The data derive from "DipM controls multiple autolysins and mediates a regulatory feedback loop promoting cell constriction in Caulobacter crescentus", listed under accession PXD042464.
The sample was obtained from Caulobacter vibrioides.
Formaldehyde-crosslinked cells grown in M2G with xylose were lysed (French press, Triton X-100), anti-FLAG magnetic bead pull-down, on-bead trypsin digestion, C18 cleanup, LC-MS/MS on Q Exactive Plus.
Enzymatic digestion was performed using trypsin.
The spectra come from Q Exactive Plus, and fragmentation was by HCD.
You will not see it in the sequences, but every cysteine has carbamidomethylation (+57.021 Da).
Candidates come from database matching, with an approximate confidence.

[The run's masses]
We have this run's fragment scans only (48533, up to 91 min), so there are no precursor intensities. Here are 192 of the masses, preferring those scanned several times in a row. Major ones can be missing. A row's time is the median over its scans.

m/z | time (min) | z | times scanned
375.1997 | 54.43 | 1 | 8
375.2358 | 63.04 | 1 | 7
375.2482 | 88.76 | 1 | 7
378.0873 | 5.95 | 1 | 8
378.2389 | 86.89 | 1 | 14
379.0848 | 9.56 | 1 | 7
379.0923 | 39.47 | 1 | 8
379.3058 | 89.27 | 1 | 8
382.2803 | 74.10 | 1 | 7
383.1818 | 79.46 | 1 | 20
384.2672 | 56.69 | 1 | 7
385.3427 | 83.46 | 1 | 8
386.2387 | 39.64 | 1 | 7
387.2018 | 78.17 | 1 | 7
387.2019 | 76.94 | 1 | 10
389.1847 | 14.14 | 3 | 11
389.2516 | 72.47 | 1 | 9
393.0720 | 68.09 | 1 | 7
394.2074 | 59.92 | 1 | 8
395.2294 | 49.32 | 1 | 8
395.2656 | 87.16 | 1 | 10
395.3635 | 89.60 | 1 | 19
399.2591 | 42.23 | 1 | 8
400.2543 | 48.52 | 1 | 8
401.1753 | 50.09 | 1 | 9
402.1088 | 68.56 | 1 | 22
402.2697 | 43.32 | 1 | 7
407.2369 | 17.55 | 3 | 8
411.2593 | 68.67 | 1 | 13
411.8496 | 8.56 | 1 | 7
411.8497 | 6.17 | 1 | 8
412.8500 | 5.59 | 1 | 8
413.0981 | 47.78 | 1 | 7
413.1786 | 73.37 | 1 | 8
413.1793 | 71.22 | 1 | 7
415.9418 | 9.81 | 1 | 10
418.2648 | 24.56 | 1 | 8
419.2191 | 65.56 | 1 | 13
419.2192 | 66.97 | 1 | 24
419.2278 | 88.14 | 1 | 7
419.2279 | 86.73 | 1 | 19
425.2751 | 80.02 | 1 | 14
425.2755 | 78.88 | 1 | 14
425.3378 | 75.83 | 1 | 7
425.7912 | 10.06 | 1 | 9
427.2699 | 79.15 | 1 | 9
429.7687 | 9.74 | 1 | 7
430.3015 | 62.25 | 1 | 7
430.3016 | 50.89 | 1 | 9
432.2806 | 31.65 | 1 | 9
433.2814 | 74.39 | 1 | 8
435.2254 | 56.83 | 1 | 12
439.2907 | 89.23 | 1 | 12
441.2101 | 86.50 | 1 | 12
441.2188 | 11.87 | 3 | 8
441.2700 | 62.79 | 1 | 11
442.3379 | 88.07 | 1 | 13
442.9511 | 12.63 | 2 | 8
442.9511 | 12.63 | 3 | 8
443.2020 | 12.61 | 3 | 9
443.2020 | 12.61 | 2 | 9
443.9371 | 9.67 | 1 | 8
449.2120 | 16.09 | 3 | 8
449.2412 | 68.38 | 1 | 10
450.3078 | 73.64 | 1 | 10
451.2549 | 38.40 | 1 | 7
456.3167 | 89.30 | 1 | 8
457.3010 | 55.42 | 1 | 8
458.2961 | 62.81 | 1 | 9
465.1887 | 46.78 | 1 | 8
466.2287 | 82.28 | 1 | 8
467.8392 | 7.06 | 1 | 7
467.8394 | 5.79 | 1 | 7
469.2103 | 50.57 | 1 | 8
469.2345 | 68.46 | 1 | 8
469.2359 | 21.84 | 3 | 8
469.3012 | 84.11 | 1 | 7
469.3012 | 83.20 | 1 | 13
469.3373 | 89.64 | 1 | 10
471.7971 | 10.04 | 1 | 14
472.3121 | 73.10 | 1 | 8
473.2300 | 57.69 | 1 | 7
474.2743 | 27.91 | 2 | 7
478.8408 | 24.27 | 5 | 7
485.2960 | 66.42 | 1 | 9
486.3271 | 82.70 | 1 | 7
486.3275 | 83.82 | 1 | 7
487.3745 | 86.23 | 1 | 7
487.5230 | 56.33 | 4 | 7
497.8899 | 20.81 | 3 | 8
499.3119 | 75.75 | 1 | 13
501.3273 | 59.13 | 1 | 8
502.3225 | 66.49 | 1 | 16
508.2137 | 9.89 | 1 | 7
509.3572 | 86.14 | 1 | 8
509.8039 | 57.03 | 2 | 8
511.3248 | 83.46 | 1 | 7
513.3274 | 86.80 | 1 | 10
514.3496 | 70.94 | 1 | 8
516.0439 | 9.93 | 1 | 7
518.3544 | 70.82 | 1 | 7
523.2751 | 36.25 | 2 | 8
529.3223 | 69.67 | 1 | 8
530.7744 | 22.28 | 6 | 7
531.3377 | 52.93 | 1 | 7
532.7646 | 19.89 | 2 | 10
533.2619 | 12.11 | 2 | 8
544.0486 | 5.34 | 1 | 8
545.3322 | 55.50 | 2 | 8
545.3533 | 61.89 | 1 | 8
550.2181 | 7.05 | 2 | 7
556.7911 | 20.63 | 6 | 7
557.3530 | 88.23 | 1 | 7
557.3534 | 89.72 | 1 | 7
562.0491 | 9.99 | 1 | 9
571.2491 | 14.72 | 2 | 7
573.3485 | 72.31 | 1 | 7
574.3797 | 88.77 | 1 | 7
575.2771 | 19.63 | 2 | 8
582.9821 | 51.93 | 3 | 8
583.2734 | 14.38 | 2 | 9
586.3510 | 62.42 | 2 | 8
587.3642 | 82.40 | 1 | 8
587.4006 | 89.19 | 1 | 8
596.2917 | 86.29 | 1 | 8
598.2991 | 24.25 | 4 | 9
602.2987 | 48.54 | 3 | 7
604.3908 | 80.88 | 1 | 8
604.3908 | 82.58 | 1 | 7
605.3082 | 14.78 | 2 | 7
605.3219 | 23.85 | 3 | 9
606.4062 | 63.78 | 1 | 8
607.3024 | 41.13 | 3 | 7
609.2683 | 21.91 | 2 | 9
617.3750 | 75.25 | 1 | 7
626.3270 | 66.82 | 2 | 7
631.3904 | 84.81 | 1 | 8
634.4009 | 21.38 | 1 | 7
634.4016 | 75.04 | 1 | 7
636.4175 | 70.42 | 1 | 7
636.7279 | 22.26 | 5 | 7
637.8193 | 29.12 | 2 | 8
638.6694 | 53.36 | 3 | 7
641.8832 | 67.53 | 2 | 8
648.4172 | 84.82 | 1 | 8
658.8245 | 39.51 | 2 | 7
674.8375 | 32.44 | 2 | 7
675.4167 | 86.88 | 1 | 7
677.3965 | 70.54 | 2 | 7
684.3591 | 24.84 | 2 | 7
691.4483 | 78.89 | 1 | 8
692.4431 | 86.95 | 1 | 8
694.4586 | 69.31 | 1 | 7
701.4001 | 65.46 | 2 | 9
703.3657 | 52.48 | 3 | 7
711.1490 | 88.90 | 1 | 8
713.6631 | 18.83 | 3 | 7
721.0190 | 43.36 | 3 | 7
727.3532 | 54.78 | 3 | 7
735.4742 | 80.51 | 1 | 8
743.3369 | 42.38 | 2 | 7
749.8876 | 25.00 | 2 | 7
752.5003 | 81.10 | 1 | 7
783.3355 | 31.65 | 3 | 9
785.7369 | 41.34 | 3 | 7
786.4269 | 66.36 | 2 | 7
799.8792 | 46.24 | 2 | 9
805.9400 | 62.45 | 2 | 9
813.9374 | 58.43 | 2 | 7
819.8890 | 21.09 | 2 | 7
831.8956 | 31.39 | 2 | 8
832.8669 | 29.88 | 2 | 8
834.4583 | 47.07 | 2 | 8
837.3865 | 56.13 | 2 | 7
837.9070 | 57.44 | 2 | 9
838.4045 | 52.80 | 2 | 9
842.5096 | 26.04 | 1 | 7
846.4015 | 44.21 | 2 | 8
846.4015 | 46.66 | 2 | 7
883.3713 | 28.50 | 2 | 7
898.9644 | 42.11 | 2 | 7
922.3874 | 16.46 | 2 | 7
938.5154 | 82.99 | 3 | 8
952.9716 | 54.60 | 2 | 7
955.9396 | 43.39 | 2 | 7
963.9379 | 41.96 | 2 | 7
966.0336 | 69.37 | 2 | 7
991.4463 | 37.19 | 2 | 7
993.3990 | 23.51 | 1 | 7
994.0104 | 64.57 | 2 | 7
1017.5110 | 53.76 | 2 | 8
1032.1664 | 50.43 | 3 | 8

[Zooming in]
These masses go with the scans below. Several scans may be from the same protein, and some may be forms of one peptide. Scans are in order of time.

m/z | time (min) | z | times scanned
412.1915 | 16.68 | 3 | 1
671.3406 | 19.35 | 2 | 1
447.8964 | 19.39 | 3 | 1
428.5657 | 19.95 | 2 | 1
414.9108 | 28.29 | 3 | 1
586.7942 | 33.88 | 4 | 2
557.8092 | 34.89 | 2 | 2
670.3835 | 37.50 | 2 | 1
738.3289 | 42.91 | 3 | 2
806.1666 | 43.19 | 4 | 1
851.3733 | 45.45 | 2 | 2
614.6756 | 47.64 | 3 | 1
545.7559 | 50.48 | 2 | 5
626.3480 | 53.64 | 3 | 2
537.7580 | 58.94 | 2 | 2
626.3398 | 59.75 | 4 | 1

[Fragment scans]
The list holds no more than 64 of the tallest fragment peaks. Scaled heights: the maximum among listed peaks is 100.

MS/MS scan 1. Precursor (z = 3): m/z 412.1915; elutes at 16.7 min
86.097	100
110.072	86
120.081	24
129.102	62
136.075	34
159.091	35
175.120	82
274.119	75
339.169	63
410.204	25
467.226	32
Possible peptides:
  DWNAAHTTYR (prob. 90%)
From: ADP-ribosylglycohydrolase (CCNA_01939, A0A0H3C947)
Marked peaks: 110.07 imm H, 136.08 imm Y, 159.09 imm W, 175.12 y_1, 274.12 a_2, 339.17 y_5^2+, 410.20 y_7^2+, 467.23 y_8^2+

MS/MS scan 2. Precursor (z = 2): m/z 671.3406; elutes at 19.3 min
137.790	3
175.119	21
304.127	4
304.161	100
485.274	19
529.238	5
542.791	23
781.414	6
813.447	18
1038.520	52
Possible peptides:
  AADDRPIALDER (prob. 90%)
From: Oxidoreductase (CCNA_01178, A0A0H3C6N8)
Marked peaks: 175.12 y_1, 304.16 y_2, 485.27 y_8^2+, 529.24 b_5, 542.79 y_9^2+, 813.45 y_7, 1038.52 b_10

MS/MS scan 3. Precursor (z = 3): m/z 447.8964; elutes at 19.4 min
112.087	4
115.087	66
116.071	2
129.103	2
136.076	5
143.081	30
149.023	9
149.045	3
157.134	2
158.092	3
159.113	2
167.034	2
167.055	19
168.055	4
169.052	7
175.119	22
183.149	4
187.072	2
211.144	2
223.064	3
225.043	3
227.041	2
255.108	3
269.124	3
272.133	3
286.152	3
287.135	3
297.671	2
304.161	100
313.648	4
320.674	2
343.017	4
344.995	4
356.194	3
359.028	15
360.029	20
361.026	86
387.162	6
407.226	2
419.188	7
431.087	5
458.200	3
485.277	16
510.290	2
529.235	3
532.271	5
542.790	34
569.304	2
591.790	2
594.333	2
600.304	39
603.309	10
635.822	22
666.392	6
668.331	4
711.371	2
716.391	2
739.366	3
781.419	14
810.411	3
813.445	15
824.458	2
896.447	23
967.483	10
Same neutral mass as scan 2, in a different charge state and at about the same time. Shared peaks include scan 2's b_5, y_1, y_2, y_7, y_8^2+ and y_9^2+.
Possible peptides:
  AADDRPIALDER (prob. 99%)
From: Oxidoreductase (CCNA_01178, A0A0H3C6N8)
Marked peaks: 112.09 imm R-17, 115.09 a_2, 143.08 b_2, 158.09 y_1-17, 175.12 y_1, 183.15 PI-28 internal, 187.07 AD internal, 211.14 PI internal, 272.13 DR internal, 286.15 y_2-18, 287.14 y_2-17, 304.16 y_2, 313.65 b_6^2+, 387.16 DDR internal, 407.23 y_7^2+, 419.19 y_3, 458.20 ADDR internal, 485.28 y_8^2+, 510.29 PIALD internal, 529.24 b_5, 532.27 y_4, 542.79 y_9^2+, 591.79 y_10-17^2+, 600.30 y_10^2+, 603.31 y_5, 635.82 y_11^2+, 716.39 y_6, 739.37 b_7, 810.41 b_8, 813.45 y_7

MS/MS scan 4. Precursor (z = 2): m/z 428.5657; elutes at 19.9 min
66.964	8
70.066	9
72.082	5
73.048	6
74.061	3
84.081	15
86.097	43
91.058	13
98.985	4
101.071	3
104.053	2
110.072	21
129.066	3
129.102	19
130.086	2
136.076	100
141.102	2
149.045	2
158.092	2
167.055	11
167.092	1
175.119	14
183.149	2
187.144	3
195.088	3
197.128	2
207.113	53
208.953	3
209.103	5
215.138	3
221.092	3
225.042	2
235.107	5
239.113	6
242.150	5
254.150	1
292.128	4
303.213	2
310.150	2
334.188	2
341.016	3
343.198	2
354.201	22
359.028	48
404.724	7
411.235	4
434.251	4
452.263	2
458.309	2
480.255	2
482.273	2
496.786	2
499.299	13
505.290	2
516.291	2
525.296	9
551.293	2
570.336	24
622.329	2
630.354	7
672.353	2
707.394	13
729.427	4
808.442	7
Possible peptides: not identified
Seems to contain ions of: AYGALTHAAPGVR (3+, m/z 428.57): 175.12 y_1, 235.11 b_2, 292.13 b_3, 499.30 y_5, 570.34 y_6, 707.39 y_7, 808.44 y_8

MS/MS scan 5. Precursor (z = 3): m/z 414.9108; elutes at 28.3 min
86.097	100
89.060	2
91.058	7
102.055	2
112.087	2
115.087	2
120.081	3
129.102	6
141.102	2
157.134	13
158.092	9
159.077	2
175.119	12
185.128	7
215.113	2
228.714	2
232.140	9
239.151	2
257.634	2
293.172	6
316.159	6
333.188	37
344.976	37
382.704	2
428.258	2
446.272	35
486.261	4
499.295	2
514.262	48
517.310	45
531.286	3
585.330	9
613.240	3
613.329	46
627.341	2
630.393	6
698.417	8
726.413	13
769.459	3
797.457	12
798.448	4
Possible peptides:
  VREEVLALTGR (prob. 99%)
From: Serine hydroxymethyltransferase (glyA, Q9A8J6)
Marked peaks: 86.10 imm L/I, 102.06 imm E, 112.09 imm R-17, 120.08 b_2-17^2+, 157.13 LA-28 internal, 158.09 y_1-17, 159.08 TG internal, 175.12 y_1, 185.13 LA internal, 215.11 y_2-17, 232.14 y_2, 239.15 b_2-17, 257.63 b_4^2+, 316.16 y_3-17, 333.19 y_3, 428.26 y_4-18, 446.27 y_4, 499.30 y_5-18, 514.26 b_4, 517.31 y_5, 613.33 b_5, 630.39 y_6, 698.42 a_6, 726.41 b_6, 769.46 a_7, 797.46 b_7

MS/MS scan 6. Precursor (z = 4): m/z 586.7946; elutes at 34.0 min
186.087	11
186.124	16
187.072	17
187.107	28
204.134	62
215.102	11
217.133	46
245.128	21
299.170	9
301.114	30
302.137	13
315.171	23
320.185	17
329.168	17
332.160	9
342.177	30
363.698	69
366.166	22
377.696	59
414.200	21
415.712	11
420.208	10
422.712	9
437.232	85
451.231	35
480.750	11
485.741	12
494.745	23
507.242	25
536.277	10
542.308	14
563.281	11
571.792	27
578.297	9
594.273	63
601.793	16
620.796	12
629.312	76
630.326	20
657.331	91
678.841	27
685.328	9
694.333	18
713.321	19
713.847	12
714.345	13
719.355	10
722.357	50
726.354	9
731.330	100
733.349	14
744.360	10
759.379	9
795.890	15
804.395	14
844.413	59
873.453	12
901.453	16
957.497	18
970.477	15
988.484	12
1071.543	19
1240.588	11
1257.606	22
Possible peptides:
  DKRGEAPFSVDANLLHSSSEGK (prob. 99%)
From: Argininosuccinate synthase (argG, B8GXL9)
Marked peaks: 186.09 AN internal, 186.12 y_2-18, 187.07 GE internal, 187.11 y_2-17, 204.13 y_2, 215.10 VD internal, 217.13 PF-28 internal, 245.13 PF internal, 299.17 ANL internal, 301.11 DAN internal, 302.14 SVD internal, 329.17 b_6^2+, 332.16 PFS internal, 366.17 y_7^2+, 377.70 b_7^2+, 414.20 y_8-17^2+, 420.21 y_4, 422.71 y_8^2+, 451.23 b_8^2+, 485.74 b_9-18^2+, 494.75 b_9^2+, 507.24 y_5, 536.28 y_10^2+, 563.28 y_16^3+, 571.79 y_11^2+, 594.27 y_6, 601.79 b_11^2+, 620.80 y_12-17^2+, 629.31 y_12^2+, 657.33 b_6, 678.84 y_13^2+, 685.33 b_13-18^2+, 694.33 b_13^2+, 713.32 y_7-18, 713.85 y_14-17^2+, 714.35 b_20^3+, 722.36 y_14^2+, 731.33 y_7, 733.35 b_21^3+, 795.89 y_15^2+, 844.41 y_8, 873.45 a_8, 901.45 b_8, 957.50 y_9, 970.48 b_9-18, 988.48 b_9, 1071.54 y_10, 1240.59 y_12-17, 1257.61 y_12

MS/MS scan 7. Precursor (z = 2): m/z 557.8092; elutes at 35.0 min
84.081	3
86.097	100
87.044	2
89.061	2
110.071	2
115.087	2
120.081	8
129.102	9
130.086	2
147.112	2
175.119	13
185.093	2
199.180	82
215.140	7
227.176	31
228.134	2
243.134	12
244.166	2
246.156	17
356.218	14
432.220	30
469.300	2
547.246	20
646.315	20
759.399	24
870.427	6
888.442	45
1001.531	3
Possible peptides:
  LIELVDGEAR (prob. 99%)
From: Oxidoreductase (CCNA_01178, A0A0H3C6N8)
Marked peaks: 86.10 imm L/I, 175.12 y_1, 199.18 a_2, 215.14 IE-28 internal, 227.18 b_2, 243.13 IE internal, 246.16 y_2, 356.22 b_3, 432.22 y_4, 469.30 b_4, 547.25 y_5, 646.32 y_6, 759.40 y_7, 870.43 y_8-18, 888.44 y_8, 1001.53 y_9

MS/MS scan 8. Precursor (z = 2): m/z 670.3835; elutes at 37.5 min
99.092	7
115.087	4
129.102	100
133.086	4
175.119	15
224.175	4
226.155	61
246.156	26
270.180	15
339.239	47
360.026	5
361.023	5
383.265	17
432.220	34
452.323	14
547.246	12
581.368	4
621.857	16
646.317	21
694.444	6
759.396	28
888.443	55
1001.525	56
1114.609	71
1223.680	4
Compared with scan 7, the neutral mass is about 225.15 Da heavier. The peaks in common include scan 7's y_1, y_2, y_4, y_5, y_6, y_7, y_8 and y_9. Moved by the same mass: that scan's b_2 to 452.32 (b_4 here), b_3 to 581.37 (b_5 here), b_4 to 694.44 (b_6 here).
Possible peptides:
  PKLIELVDGEAR (prob. 99%)
From: Oxidoreductase (CCNA_01178, A0A0H3C6N8)
Marked peaks: 175.12 y_1, 226.16 b_2, 246.16 y_2, 339.24 b_3, 432.22 y_4, 452.32 b_4, 547.25 y_5, 581.37 b_5, 621.86 y_11^2+, 646.32 y_6, 694.44 b_6, 759.40 y_7, 888.44 y_8, 1001.53 y_9, 1114.61 y_10

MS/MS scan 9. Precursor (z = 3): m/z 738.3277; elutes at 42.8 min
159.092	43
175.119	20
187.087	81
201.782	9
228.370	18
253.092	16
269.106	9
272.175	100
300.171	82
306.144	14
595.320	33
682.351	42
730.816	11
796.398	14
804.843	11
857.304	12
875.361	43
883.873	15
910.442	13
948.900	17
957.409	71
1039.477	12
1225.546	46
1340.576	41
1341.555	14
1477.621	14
Possible peptides:
  LWFGTMHDGEENNSGSLYR (prob. 99%)
From: D-xylonolactone lactonase (xylC, Q9A9Z1)
Marked peaks: 159.09 imm W, 175.12 y_1, 253.09 HD internal, 269.11 MH internal, 272.18 a_2, 300.17 b_2, 306.14 FGT internal, 595.32 y_5, 682.35 y_6, 730.82 y_13-17^2+, 796.40 y_7, 804.84 y_14^2+, 875.36 y_16-17^2+, 883.87 y_16^2+, 910.44 y_8, 948.90 y_17-17^2+, 957.41 y_17^2+, 1039.48 y_9, 1225.55 y_11, 1340.58 y_12, 1477.62 y_13

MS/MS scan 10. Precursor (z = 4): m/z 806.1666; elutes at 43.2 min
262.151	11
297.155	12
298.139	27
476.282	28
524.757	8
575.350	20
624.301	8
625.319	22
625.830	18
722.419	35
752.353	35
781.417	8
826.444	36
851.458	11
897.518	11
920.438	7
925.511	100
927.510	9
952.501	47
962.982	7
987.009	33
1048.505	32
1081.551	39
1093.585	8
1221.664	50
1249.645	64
Possible peptides:
  GVGDRELVVPAQPKDPDAQPAETEFVTISR (prob. 90%)
From: Pseudouridine synthase (CCNA_02059, A0A0H3C9P6)
Marked peaks: 262.15 y_2, 297.16 PAQ internal, 298.14 PAE internal, 476.28 y_4, 575.35 y_5, 624.30 PKDPDA internal, 625.32 y_11^2+, 722.42 y_6, 781.42 b_15^2+, 826.44 b_8, 851.46 y_7, 897.52 a_9, 925.51 b_9, 952.50 y_8, 987.01 b_19^2+, 1081.55 y_9, 1093.59 b_11, 1221.66 b_12, 1249.65 y_11

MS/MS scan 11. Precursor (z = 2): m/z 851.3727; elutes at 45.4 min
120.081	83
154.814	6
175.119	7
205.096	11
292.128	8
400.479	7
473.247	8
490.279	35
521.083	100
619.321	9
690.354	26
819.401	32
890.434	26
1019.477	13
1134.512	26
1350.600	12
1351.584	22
Possible peptides:
  FGFSEDEAEAEPFAR (prob. 99%)
From: Pseudouridine synthase (CCNA_02059, A0A0H3C9P6)
Marked peaks: 120.08 imm F, 175.12 y_1, 205.10 b_2, 292.13 GFS internal, 473.25 y_4-17, 490.28 y_4, 619.32 y_5, 690.35 y_6, 819.40 y_7, 890.43 y_8, 1019.48 y_9, 1134.51 y_10, 1350.60 y_12

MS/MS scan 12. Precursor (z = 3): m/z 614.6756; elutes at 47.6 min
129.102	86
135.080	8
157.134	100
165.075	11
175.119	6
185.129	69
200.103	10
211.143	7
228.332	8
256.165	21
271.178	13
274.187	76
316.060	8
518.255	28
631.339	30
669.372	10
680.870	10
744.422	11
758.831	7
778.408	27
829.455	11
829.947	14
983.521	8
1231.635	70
Possible peptides:
  ALAAGVKPENIFIEDVR (prob. 99%)
From: Argininosuccinate synthase (argG, B8GXL9)
Marked peaks: 157.13 a_2, 175.12 y_1, 185.13 b_2, 200.10 AAG internal, 256.17 b_3, 274.19 y_2, 518.26 y_4, 631.34 y_5, 778.41 y_6, 829.46 y_15^2+, 1231.64 y_10

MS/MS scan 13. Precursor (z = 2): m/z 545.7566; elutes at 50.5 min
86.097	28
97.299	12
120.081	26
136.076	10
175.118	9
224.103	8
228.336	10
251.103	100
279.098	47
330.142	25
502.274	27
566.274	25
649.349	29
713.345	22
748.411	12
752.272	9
Possible peptides:
  DYVFPM(ox)FR (prob. 99%)
From: Argininosuccinate synthase (argG, B8GXL9)
Marked peaks: 120.08 imm F, 136.08 imm Y, 175.12 y_1, 251.10 a_2, 279.10 b_2, 502.27 y_4-64, 566.27 y_4, 649.35 y_5-64, 713.35 y_5, 748.41 y_6-64

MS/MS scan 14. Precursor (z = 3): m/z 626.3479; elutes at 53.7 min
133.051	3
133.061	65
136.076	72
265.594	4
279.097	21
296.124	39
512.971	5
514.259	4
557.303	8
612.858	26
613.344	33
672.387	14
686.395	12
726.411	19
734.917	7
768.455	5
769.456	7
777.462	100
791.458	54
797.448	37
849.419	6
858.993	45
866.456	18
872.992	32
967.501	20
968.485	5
Against scan 5, this peptide measures about 634.31 Da heavier. Recurring here: scan 5's b_4, b_6 and b_7. Moved by the same mass: scan 5's y_2 to 866.46 (y_7 here), y_3 to 967.50 (y_8 here).
Possible peptides:
  VREEVLALTGRFPIYN (prob. 99%)
From: Serine hydroxymethyltransferase (glyA, Q9A8J6)
Marked peaks: 133.06 y_1, 136.08 imm Y, 279.10 y_2-17, 296.12 y_2, 514.26 b_4, 612.86 b_11^2+, 686.40 b_12^2+, 726.41 b_6, 734.92 b_13^2+, 769.46 a_7, 791.46 b_14^2+, 797.45 b_7, 849.42 y_7-17, 866.46 y_7, 872.99 b_15^2+, 967.50 y_8

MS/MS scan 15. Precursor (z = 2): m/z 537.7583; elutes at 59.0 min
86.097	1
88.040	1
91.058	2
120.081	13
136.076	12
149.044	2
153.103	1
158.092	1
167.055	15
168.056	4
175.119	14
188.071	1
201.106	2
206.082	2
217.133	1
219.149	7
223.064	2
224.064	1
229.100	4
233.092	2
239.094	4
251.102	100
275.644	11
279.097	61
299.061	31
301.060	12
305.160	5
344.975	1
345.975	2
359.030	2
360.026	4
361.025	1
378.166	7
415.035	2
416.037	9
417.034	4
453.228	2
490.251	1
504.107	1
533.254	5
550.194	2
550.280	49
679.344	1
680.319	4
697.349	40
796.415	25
Against scan 13, this peptide measures about 16.00 Da lighter. Recurring here: scan 13's b_2 and y_1. Moved by the same mass: scan 13's y_4 to 550.28, y_5 to 697.35.
Possible peptides:
  DYVFPMFR (prob. 99%)
From: Argininosuccinate synthase (argG, B8GXL9)
Marked peaks: 88.04 a_1, 120.08 imm F, 136.08 imm Y, 158.09 y_1-17, 175.12 y_1, 201.11 PM-28 internal, 229.10 PM internal, 251.10 a_2, 275.64 y_4^2+, 279.10 b_2, 305.16 y_2-17, 378.17 b_3, 453.23 y_3, 533.25 y_4-17, 550.28 y_4, 680.32 y_5-17, 697.35 y_5, 796.42 y_6

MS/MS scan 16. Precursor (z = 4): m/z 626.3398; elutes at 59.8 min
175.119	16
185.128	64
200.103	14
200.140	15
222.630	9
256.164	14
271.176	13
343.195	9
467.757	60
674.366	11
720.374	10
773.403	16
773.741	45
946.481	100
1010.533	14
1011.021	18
Compared with scan 12, the neutral mass is about 660.33 Da heavier. The peaks in common include that scan's b_2, b_3 and y_1.
Possible peptides:
  ALAAGVKPENIFIEDVREEFVR (prob. 90%)
From: Argininosuccinate synthase (argG, B8GXL9)
Marked peaks: 175.12 y_1, 185.13 b_2, 200.10 AAG internal, 256.16 b_3, 467.76 y_7^2+, 773.40 y_20^3+, 946.48 y_15^2+, 1010.53 y_16^2+

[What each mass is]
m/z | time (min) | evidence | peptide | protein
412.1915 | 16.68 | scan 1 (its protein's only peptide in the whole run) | DWNAAHTTYR | ADP-ribosylglycohydrolase (A0A0H3C947) (rests on one peptide)
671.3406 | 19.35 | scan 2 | AADDRPIALDER | Oxidoreductase (A0A0H3C6N8)
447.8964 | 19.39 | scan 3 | AADDRPIALDER | Oxidoreductase (A0A0H3C6N8)
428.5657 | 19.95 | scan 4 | no label | -
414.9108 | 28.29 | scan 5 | VREEVLALTGR | glyA
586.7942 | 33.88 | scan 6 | DKRGEAPFSVDANLLHSSSEGK | argG
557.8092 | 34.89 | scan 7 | LIELVDGEAR | Oxidoreductase (A0A0H3C6N8)
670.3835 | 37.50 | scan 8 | PKLIELVDGEAR | Oxidoreductase (A0A0H3C6N8)
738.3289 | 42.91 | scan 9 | LWFGTMHDGEENNSGSLYR | xylC
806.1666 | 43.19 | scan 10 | GVGDRELVVPAQPKDPDAQPAETEFVTISR | Pseudouridine synthase (A0A0H3C9P6)
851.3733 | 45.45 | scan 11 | FGFSEDEAEAEPFAR | Pseudouridine synthase (A0A0H3C9P6)
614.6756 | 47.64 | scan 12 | ALAAGVKPENIFIEDVR | argG
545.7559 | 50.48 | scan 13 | DYVFPM(ox)FR | argG
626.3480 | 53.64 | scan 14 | VREEVLALTGRFPIYN | glyA
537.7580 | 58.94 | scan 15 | DYVFPMFR | argG
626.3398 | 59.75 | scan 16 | ALAAGVKPENIFIEDVREEFVR | argG

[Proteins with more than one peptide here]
- Scans 2, 3, 7 and 8: 3 peptides of Oxidoreductase (CCNA_01178, A0A0H3C6N8). These scans cover residues 2-13 and 155-166 of its 168 residues.
- Scans 5 and 14: 2 peptides of Serine hydroxymethyltransferase (glyA, Q9A8J6). These scans cover residues 414-429 of its 429 residues.
- Scans 6, 12, 13, 15 and 16: 4 peptides of Argininosuccinate synthase (argG, B8GXL9). These scans cover residues 54-83 and 175-196 of its 408 residues.
- Scans 10 and 11: 2 peptides of Pseudouridine synthase (CCNA_02059, A0A0H3C9P6). These scans cover residues 197-226 and 311-325 of its 331 residues.